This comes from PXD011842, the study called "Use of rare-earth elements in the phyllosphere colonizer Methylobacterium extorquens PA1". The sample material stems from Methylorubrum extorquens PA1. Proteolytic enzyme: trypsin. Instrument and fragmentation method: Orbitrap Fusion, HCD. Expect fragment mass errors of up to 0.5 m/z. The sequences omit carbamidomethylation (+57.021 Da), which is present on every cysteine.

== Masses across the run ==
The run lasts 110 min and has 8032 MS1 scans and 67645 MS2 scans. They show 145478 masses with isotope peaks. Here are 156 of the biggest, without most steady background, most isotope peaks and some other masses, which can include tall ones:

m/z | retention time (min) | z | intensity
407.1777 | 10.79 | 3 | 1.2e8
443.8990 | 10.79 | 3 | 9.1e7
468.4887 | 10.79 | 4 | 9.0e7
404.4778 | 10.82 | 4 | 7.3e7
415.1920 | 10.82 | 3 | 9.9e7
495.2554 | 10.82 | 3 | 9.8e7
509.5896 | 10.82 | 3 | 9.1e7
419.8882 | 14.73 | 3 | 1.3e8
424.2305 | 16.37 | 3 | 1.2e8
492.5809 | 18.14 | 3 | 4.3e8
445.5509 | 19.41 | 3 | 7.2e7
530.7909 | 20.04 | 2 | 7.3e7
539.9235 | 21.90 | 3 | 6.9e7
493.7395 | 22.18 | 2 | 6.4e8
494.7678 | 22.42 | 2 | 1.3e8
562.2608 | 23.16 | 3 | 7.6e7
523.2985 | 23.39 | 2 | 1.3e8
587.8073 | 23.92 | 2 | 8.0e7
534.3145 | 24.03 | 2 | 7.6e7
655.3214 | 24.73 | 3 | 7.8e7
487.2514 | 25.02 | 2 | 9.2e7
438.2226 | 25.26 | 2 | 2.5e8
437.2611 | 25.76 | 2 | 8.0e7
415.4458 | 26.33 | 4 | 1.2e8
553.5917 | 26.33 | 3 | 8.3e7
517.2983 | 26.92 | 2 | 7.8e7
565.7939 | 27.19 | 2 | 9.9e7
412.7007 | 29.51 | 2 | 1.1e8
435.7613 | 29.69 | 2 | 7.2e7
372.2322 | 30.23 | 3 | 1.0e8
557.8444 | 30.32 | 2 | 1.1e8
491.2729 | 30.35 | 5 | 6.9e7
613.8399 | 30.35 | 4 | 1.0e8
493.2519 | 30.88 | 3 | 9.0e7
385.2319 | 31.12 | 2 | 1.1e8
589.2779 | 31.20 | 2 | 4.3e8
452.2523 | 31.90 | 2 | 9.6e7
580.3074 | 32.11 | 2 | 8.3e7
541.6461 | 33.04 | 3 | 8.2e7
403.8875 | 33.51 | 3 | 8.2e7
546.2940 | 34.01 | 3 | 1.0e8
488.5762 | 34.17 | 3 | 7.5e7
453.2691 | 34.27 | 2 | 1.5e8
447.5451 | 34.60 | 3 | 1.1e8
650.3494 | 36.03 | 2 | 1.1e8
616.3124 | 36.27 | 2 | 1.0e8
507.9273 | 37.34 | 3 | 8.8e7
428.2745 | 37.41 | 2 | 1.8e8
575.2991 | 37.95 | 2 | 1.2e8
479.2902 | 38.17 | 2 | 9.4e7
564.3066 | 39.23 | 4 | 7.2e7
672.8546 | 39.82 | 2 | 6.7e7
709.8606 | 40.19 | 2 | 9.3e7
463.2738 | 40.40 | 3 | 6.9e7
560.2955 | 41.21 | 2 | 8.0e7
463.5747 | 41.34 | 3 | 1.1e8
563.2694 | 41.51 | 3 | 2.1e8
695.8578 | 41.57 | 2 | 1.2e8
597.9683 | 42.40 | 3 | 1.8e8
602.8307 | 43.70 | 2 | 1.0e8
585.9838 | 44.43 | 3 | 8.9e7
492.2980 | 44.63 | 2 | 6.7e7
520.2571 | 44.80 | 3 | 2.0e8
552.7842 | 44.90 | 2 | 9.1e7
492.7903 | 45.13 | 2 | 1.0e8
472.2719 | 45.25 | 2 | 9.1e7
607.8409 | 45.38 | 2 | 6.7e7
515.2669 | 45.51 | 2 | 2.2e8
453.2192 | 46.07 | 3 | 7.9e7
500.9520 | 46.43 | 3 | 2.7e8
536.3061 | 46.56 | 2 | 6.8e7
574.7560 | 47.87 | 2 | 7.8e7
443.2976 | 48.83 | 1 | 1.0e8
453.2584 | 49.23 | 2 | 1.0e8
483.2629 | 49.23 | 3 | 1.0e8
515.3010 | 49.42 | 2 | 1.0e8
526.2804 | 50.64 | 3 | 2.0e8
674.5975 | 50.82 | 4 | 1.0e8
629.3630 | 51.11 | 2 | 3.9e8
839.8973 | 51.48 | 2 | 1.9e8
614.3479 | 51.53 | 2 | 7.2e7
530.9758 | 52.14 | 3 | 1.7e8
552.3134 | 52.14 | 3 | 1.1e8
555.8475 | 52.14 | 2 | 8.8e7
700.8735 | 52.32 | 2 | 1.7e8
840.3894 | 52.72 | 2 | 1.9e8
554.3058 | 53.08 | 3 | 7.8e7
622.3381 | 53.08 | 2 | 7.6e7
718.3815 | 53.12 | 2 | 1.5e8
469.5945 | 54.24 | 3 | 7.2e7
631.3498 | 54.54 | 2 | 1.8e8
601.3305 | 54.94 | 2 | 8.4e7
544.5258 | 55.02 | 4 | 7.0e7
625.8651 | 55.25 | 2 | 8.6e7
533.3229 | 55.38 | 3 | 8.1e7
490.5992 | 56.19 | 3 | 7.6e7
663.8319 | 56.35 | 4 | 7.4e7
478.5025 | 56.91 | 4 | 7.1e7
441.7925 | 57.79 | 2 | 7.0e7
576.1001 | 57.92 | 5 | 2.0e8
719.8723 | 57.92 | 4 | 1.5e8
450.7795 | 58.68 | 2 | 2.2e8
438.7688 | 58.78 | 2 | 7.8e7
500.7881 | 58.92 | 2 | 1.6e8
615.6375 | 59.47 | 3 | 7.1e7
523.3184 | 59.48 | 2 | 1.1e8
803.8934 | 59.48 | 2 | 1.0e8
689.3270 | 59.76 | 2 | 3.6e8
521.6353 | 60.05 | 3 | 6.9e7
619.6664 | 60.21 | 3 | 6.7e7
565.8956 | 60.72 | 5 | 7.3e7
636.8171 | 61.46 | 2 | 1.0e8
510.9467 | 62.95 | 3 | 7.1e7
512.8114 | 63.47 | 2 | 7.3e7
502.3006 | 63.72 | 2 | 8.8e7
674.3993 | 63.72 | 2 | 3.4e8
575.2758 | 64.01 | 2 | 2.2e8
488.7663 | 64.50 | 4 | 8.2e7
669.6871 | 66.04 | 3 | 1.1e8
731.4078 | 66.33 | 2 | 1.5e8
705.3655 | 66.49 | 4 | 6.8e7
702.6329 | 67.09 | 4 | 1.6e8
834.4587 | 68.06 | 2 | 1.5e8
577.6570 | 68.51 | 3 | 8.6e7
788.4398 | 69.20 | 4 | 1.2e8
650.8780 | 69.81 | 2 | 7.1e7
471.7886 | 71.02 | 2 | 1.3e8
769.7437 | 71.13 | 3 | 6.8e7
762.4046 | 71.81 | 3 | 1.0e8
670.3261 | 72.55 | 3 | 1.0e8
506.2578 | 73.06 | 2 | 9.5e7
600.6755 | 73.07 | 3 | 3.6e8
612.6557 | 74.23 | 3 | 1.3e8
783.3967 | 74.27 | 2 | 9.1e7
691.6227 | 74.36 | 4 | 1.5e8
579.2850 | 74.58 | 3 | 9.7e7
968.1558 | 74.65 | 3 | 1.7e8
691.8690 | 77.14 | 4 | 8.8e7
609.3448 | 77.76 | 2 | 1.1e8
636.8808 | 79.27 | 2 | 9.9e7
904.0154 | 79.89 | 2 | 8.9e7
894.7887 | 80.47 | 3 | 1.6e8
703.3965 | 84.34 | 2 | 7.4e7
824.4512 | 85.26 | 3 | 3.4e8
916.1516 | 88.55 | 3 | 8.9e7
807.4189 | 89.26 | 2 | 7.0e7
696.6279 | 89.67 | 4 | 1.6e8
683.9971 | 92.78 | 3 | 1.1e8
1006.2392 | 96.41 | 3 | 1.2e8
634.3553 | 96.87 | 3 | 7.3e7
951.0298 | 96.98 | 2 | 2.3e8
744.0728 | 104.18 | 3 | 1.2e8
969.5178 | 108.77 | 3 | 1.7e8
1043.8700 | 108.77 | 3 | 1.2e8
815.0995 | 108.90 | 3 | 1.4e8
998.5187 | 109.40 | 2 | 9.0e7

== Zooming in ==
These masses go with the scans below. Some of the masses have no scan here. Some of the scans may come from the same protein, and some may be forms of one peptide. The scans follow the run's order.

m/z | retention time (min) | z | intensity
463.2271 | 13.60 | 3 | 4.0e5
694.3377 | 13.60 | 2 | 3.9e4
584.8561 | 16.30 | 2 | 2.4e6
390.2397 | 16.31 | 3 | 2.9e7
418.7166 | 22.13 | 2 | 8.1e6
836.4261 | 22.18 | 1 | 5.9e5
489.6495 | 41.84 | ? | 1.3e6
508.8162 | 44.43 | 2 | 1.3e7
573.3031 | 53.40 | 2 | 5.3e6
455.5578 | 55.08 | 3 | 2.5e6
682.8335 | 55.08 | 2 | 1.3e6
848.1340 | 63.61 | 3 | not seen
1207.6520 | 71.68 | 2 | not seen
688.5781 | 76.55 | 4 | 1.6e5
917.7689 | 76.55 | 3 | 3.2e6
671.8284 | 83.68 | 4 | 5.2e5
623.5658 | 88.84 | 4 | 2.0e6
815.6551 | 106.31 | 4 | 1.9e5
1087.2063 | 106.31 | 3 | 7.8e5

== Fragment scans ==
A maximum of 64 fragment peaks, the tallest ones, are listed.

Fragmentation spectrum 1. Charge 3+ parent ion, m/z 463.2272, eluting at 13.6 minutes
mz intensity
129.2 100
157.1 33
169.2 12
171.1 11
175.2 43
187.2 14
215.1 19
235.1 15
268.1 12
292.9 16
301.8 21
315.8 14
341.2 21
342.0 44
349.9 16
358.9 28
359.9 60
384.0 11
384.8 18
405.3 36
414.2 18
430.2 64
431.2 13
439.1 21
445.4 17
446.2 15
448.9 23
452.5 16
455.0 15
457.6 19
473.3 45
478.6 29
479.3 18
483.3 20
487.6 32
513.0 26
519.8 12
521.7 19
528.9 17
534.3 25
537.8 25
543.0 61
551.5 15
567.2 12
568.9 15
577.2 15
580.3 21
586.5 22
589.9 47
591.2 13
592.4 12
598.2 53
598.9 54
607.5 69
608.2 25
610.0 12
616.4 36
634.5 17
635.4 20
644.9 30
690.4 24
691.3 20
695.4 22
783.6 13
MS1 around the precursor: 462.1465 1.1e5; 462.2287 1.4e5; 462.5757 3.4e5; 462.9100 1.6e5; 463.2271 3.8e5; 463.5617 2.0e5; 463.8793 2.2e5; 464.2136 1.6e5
Shortlist: {"[Carbamyl]-IEQEQDDRRR": "good"}
From: Transcription termination/antitermination protein NusA (nusA, A0A2N9AQV6, Methylorubrum extorquens)
Peaks accounted for: 175.2: y1, 616.4: y9++, 157.1: b1, 414.2: b3, 607.5: b9++, 129.2: a1, 487.6: y7++ or y3

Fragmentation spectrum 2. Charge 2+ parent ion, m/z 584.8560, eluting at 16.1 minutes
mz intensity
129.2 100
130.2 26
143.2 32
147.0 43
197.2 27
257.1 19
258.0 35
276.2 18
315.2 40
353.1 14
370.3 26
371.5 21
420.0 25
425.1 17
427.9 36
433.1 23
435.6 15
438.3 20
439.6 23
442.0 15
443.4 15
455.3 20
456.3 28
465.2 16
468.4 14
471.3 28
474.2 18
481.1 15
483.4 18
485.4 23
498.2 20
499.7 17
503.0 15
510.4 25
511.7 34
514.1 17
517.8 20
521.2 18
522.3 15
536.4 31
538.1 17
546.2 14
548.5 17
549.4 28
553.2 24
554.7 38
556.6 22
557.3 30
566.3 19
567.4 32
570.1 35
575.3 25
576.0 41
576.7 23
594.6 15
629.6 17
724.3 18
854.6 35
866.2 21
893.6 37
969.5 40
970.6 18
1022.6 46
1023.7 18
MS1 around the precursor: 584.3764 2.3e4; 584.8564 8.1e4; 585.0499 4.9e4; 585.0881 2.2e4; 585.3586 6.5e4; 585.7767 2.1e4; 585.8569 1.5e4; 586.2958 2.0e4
Shortlist: {"AKDLRPVIEK": "firm"}
From: Large ribosomal subunit protein bL17 (rplQ, A9W4R4, Methylorubrum extorquens)
Peaks accounted for: 147.0: y1, 276.2: y2, 371.5: y6++, 854.6: y7, 427.9: y7++, 969.5: y8, 485.4: y8++, 549.4: y9++, 315.2: b3, 893.6: b8, 1022.6: b9, 129.2: y1-H2O, 471.3: y4-NH3, 576.0: precursor-H2O++, 970.6: y8 isotope, 1023.7: b9 isotope

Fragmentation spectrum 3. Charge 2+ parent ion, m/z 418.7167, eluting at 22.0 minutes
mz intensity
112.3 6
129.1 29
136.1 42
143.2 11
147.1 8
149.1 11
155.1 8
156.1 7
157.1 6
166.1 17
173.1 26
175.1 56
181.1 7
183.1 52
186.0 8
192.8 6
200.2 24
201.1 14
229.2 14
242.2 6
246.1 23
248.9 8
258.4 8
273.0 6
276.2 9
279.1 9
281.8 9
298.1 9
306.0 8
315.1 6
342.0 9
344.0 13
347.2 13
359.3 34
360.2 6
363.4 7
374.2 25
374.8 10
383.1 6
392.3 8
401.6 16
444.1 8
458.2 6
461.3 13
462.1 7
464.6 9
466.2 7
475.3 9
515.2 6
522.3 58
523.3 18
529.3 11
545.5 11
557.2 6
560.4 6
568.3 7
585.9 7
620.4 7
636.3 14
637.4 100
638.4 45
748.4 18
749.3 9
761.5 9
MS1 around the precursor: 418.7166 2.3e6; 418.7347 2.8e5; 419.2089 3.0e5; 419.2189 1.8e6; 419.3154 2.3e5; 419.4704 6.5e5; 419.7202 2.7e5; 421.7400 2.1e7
Shortlist: {"AQDYLAR": "firm"}
From: Transcription termination/antitermination protein NusA (nusA, A0A2N9AQV6, Methylorubrum extorquens)
Peaks accounted for: 175.1: y1, 246.1: y2, 359.3: y3, 522.3: y4, 637.4: y5, 200.2: b2, 315.1: b3, 229.2: y2-NH3, 620.4: y5-NH3, 748.4: y6-NH3, 183.1: b2-NH3, 298.1: b3-NH3, 461.3: b4-NH3, 136.1: immonium Y, 360.2: y3 isotope, 523.3: y4 isotope, 638.4: y5 isotope, 749.3: y6-NH3 isotope

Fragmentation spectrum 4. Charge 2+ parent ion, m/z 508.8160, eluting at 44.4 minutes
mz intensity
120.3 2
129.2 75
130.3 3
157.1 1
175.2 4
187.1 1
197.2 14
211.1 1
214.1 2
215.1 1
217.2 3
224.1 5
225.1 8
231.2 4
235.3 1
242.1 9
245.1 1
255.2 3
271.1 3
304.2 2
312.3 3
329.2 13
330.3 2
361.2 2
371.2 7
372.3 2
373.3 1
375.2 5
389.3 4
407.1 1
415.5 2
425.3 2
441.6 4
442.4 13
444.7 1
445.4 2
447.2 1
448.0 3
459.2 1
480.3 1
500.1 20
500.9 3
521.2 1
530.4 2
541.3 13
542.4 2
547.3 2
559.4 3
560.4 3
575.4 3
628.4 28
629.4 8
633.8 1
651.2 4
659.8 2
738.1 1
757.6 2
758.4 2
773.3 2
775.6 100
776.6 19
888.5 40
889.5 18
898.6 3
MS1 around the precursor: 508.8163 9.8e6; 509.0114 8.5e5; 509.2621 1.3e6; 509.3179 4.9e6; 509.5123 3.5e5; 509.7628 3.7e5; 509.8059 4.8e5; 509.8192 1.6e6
Shortlist: {"KLFSVLGPR": "firm"}
From: Large ribosomal subunit protein bL17 (rplQ, A9W4R4, Methylorubrum extorquens)
Peaks accounted for: 175.2: y1, 329.2: y3, 442.4: y4, 541.3: y5, 628.4: y6, 775.6: y7, 888.5: y8, 242.1: b2, 389.3: b3, 575.4: b5, 255.2: y2-NH3, 312.3: y3-NH3, 425.3: y4-NH3, 757.6: y7-H2O, 224.1: b2-H2O, 225.1: b2-NH3, 371.2: b3-H2O, 500.1: precursor-H2O++, 120.3: immonium F, 542.4: y5 isotope, 629.4: y6 isotope, 776.6: y7 isotope, 889.5: y8 isotope

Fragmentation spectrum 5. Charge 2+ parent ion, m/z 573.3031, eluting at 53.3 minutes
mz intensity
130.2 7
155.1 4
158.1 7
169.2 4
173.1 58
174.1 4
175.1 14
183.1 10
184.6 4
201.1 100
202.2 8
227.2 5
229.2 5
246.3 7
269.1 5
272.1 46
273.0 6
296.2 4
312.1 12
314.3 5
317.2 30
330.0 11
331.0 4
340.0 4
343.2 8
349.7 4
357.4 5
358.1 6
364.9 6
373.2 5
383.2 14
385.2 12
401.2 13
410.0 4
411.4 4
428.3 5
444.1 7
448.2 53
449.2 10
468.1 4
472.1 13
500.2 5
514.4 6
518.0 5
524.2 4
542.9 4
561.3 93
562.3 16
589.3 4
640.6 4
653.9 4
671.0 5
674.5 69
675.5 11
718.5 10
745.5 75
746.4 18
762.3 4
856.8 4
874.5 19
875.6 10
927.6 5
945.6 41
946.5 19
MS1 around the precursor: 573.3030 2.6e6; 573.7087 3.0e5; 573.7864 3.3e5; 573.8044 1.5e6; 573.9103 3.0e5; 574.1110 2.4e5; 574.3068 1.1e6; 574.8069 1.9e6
Shortlist: {"AEAEALIMAAR": "firm"}
From: Transcription termination/antitermination protein NusA (nusA, A0A2N9AQV6, Methylorubrum extorquens)
Peaks accounted for: 175.1: y1, 246.3: y2, 317.2: y3, 448.2: y4, 561.3: y5, 674.5: y6, 745.5: y7, 874.5: y8, 945.6: y9, 201.1: b2, 272.1: b3, 401.2: b4, 472.1: b5, 158.1: y1-NH3, 229.2: y2-NH3, 927.6: y9-H2O, 183.1: b2-H2O, 383.2: b4-H2O, 173.1: a2, 373.2: a4, 449.2: y4 isotope, 562.3: y5 isotope, 675.5: y6 isotope, 746.4: y7 isotope, 875.6: y8 isotope, 946.5: y9 isotope

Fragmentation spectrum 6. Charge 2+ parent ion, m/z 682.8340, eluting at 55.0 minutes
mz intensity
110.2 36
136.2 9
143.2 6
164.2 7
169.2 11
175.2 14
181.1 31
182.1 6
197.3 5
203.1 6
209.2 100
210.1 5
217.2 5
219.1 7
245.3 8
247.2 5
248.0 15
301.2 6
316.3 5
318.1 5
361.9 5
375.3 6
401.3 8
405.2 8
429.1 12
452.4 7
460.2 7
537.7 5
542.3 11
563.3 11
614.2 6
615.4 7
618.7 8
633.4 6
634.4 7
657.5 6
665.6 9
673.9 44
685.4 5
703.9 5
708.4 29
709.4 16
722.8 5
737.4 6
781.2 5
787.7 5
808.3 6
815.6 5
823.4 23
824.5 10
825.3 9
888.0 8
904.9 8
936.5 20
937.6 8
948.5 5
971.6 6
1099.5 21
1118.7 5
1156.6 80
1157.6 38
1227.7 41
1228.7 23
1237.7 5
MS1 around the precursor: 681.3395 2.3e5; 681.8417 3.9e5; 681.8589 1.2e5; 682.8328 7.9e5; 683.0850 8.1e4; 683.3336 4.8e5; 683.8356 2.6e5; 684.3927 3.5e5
Shortlist: {"HAGYLDGFELSR": "firm"}
From: Transcription termination/antitermination protein NusA (nusA, A0A2N9AQV6, Methylorubrum extorquens)
Peaks accounted for: 175.2: y1, 375.3: y3, 708.4: y6, 823.4: y7, 936.5: y8, 1099.5: y9, 1156.6: y10, 1227.7: y11, 209.2: b2, 429.1: b4, 542.3: b5, 245.3: y2-NH3, 633.4: y5-H2O, 634.4: y5-NH3, 248.0: b3-H2O, 181.1: a2, 401.3: a4, 673.9: precursor-H2O++, 136.2: immonium Y, 709.4: y6 isotope, 824.5: y7 isotope, 937.6: y8 isotope, 1157.6: y10 isotope, 1228.7: y11 isotope

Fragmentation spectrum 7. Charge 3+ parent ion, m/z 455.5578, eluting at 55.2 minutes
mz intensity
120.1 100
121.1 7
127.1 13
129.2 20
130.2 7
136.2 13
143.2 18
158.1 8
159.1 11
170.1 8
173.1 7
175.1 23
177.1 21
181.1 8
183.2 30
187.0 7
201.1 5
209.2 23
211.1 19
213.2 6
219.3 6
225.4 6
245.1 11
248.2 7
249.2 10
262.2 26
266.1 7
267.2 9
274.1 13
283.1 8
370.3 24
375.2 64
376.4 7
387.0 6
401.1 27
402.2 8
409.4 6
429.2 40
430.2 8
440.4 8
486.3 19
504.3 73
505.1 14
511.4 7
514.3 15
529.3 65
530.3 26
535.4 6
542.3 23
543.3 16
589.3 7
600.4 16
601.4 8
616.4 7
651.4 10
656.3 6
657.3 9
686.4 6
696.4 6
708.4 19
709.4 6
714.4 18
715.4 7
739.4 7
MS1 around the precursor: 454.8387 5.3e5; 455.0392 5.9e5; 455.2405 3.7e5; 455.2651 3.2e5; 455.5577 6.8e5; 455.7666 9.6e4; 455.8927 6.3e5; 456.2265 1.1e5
The same neutral mass as scan 6, in a different charge state and at about the same time. The peaks in common include scan 6's b2, b4, b5, y1, y3 and y6.
Shortlist: {"HAGYLDGFELSR": "firm"}
From: Transcription termination/antitermination protein NusA (nusA, A0A2N9AQV6, Methylorubrum extorquens)
Peaks accounted for: 175.1: y1, 262.2: y2, 375.2: y3, 504.3: y4, 651.4: y5, 708.4: y6, 209.2: b2, 266.1: b3, 429.2: b4, 542.3: b5, 657.3: b6, 714.4: b7, 158.1: y1-NH3, 245.1: y2-NH3, 486.3: y4-H2O, 248.2: b3-H2O, 181.1: a2, 514.3: a5, 120.1: immonium F, 136.2: immonium Y, 376.4: y3 isotope, 430.2: b4 isotope, 505.1: y4 isotope, 709.4: y6 isotope, 715.4: b7 isotope

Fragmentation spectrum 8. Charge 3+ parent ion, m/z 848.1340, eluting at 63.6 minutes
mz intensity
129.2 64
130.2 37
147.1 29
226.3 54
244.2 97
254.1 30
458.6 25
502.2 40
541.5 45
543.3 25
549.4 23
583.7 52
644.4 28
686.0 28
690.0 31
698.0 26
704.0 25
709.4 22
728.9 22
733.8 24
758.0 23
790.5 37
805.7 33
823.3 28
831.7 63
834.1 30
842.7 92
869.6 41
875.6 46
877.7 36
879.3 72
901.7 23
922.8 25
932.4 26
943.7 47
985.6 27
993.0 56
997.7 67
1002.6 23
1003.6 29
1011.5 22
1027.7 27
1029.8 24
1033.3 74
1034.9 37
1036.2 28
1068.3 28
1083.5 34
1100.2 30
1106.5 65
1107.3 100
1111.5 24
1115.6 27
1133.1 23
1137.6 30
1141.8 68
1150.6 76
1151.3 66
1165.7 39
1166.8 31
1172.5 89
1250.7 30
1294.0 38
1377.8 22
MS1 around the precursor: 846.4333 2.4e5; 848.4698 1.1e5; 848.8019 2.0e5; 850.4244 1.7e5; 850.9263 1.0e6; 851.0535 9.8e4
Shortlist: {"KAMFANMSAALIKHEQIVTTLPK": "firm"}
From: Large ribosomal subunit protein bL17 (rplQ, A9W4R4, Methylorubrum extorquens)
Peaks accounted for: 147.1: y1, 244.2: y2, 458.6: y4, 1165.7: y10, 1294.0: y11, 704.0: y12++, 831.7: y15++, 997.7: y18++, 1033.3: y19++, 1106.5: y20++, 1172.5: y21++, 805.7: y22+++, 549.4: b5, 1377.8: b13, 758.0: b14++, 993.0: b18++, 1150.6: b21++, 129.2: y1-H2O, 1011.5: y9-NH3, 583.7: y10++ or y16+++, 1166.8: y10 isotope

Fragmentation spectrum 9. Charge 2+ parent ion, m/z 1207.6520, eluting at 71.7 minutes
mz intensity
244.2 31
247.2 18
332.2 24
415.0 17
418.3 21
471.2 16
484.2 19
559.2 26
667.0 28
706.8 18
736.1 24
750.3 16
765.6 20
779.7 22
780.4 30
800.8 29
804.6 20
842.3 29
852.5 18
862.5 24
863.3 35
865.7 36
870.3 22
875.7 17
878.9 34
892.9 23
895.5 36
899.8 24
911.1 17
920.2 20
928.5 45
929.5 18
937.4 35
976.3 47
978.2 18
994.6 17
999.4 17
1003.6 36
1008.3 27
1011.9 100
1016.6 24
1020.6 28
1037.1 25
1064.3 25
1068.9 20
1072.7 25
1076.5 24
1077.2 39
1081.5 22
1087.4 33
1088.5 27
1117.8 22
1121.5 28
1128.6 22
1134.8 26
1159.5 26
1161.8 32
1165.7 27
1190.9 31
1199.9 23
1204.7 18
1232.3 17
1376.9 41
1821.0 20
Relative to scan 8, the neutral mass is about 128.09 Da lighter. Shared peaks include scan 8's y2 and y10. Moved by the same mass, divided by the ion's charge: that scan's b18++ to 928.5 (b17++ here).
Shortlist: {"AMFANMSAALIKHEQIVTTLPK": "good"}
From: Large ribosomal subunit protein bL17 (rplQ, A9W4R4, Methylorubrum extorquens)
Peaks accounted for: 244.2: y2, 559.2: y5, 1165.7: y10, 895.5: b9, 1008.3: b10, 1121.5: b11, 878.9: b16++, 928.5: b17++, 1134.8: b21++, 332.2: b3-H2O, 736.1: b7-NH3

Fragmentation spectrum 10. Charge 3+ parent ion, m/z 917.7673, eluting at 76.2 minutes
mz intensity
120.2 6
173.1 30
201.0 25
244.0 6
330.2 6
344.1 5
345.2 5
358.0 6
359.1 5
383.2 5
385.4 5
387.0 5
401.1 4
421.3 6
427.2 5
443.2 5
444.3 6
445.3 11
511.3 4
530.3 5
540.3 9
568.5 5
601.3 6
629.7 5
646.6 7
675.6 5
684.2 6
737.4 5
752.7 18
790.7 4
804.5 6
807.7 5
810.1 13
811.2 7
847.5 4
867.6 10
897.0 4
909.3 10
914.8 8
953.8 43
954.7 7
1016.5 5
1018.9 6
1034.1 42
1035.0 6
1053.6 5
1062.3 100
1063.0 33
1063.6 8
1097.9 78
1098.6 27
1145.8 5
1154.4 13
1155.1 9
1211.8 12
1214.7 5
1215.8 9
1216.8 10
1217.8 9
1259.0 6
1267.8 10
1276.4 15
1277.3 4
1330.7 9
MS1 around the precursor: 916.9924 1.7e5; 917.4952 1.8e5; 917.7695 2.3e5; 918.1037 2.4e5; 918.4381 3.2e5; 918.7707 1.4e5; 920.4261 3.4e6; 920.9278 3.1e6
Shortlist: {"TVEDLAGCATDDLVGYTEGRGPEAVR": "firm"}
From: Transcription termination/antitermination protein NusA (nusA, A0A2N9AQV6, Methylorubrum extorquens)
Peaks accounted for: 421.3: y8++, 646.6: y12++, 752.7: y14++, 810.1: y15++, 867.6: y16++, 953.8: y18++, 1097.9: y21++, 1154.4: y22++, 1211.8: y23++, 1276.4: y24++, 201.0: b2, 330.2: b3, 445.3: b4, 1216.8: y11-H2O, 427.2: b4-H2O, 540.3: b5-H2O, 173.1: a2, 601.3: a6, 909.3: y17-H2O++ or y17-NH3++, 1062.3: y20++ or b20++, 1217.8: y11-H2O isotope

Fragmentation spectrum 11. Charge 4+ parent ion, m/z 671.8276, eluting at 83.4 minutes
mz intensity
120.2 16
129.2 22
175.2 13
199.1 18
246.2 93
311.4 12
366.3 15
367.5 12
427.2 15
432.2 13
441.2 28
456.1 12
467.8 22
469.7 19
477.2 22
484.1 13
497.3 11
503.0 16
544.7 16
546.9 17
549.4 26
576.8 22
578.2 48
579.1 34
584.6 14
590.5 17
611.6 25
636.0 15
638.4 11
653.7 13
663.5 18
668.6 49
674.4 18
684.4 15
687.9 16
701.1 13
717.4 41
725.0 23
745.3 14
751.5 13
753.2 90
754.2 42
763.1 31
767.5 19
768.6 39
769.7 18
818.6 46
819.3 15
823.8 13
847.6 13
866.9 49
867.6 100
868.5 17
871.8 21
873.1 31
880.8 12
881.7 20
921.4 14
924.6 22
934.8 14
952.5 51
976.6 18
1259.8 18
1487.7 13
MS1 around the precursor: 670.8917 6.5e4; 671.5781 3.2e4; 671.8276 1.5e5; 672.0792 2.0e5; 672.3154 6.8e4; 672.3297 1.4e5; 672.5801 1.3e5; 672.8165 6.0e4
Shortlist: {"AGFRYGDNAPMAVIEFVDRDVDAR": "firm"}
From: Large ribosomal subunit protein bL17 (rplQ, A9W4R4, Methylorubrum extorquens)
Peaks accounted for: 175.2: y1, 246.2: y2, 366.3: y6++, 546.9: y9++, 611.6: y10++, 717.4: y12++, 753.2: y13++, 818.6: y14++, 866.9: y15++, 129.2: b2, 432.2: b4, 767.5: b7, 441.2: b8++, 952.5: b9, 924.6: a9, 120.2: immonium F

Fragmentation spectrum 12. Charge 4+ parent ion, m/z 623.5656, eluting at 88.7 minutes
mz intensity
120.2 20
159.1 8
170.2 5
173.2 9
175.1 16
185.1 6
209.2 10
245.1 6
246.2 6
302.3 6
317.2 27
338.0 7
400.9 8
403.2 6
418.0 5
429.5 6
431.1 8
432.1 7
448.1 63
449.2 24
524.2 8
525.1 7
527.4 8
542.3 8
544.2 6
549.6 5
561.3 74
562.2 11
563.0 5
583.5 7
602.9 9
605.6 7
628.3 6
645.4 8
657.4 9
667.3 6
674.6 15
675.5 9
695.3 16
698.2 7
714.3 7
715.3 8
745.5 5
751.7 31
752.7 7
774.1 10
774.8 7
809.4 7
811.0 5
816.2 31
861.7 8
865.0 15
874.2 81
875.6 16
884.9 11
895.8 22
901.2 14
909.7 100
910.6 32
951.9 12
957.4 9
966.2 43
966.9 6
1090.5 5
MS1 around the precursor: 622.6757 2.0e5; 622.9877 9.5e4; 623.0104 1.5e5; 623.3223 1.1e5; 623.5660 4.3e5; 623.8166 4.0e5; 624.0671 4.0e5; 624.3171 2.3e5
Compared with scan 6, this peptide measures about 1126.58 Da heavier. The peaks in common include that scan's b2, b5 and y1.
Shortlist: {"HAGYLDGFELSRAEAEALIMAAR": "firm"}
From: Transcription termination/antitermination protein NusA (nusA, A0A2N9AQV6, Methylorubrum extorquens)
Peaks accounted for: 175.1: y1, 246.2: y2, 317.2: y3, 159.1: y3++, 448.1: y4, 561.3: y5, 674.6: y6, 745.5: y7, 695.3: y13++, 751.7: y14++, 816.2: y15++, 209.2: b2, 542.3: b5, 714.3: b7, 774.1: b14++, 809.4: b15++, 909.7: b17++, 966.2: b18++, 524.2: b5-H2O, 865.0: b16-H2O++, 657.4: b6 or y6-NH3, 874.2: b16++ or y8, 957.4: b18-NH3++ or b18-H2O++, 120.2: immonium F, 449.2: y4 isotope, 562.2: y5 isotope

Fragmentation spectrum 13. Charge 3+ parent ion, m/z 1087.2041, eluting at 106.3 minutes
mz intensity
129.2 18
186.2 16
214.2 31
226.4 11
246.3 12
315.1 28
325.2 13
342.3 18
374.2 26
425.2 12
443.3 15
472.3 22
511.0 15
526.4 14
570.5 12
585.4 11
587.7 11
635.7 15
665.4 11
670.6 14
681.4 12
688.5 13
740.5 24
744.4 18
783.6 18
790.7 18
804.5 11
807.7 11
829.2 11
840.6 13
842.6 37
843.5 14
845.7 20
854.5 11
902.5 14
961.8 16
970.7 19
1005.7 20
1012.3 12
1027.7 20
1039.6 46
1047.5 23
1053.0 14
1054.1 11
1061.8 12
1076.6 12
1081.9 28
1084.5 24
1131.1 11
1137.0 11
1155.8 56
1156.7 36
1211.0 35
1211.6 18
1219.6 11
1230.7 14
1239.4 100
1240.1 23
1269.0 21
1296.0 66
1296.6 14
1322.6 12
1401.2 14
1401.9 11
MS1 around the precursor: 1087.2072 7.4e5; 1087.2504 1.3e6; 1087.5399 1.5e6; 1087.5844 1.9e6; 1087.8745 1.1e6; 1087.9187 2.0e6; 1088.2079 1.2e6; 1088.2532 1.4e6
Shortlist: {"NVEEIAFVDVAELSNIQGLDEETGAEIQAR": "good"}
From: Transcription termination/antitermination protein NusA (nusA, A0A2N9AQV6, Methylorubrum extorquens)
Peaks accounted for: 246.3: y2, 374.2: y3, 744.4: y7, 214.2: b2, 472.3: b4, 585.4: b5, 902.5: b8, 1322.6: b25++, 325.2: b3-H2O, 186.2: a2

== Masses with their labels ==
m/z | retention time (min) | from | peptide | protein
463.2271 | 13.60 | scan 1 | [Carbamyl]-IEQEQDDRRR | nusA
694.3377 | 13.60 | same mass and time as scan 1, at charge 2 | [Carbamyl]-IEQEQDDRRR | nusA
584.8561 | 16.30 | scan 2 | AKDLRPVIEK | rplQ
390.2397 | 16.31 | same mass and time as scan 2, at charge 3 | AKDLRPVIEK | rplQ
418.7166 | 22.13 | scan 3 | AQDYLAR | nusA
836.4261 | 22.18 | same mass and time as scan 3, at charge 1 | AQDYLAR | nusA
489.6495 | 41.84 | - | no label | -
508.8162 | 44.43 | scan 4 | KLFSVLGPR | rplQ
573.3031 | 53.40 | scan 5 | AEAEALIMAAR | nusA
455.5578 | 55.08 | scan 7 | HAGYLDGFELSR | nusA
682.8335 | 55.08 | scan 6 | HAGYLDGFELSR | nusA
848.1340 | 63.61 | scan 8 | KAMFANMSAALIKHEQIVTTLPK | rplQ
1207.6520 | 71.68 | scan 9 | AMFANMSAALIKHEQIVTTLPK | rplQ
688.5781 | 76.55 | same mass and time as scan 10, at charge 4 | TVEDLAGCATDDLVGYTEGRGPEAVR | nusA
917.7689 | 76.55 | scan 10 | TVEDLAGCATDDLVGYTEGRGPEAVR | nusA
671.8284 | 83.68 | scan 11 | AGFRYGDNAPMAVIEFVDRDVDAR | rplQ
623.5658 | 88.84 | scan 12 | HAGYLDGFELSRAEAEALIMAAR | nusA
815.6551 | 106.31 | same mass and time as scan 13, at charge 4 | NVEEIAFVDVAELSNIQGLDEETGAEIQAR | nusA
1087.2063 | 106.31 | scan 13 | NVEEIAFVDVAELSNIQGLDEETGAEIQAR | nusA

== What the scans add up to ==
- Scans 1, 3, 5, 6, 7, 10, 12 and 13: 7 peptides of Transcription termination/antitermination protein NusA (nusA, A0A2N9AQV6, Methylorubrum extorquens). These scans cover residues 385-431 and 460-508 of its 545 residues.
- Scans 2, 4, 8, 9 and 11: 5 peptides of Large ribosomal subunit protein bL17 (rplQ, A9W4R4, Methylorubrum extorquens). These scans cover residues 18-50, 78-86 and 100-123 of its 138 residues.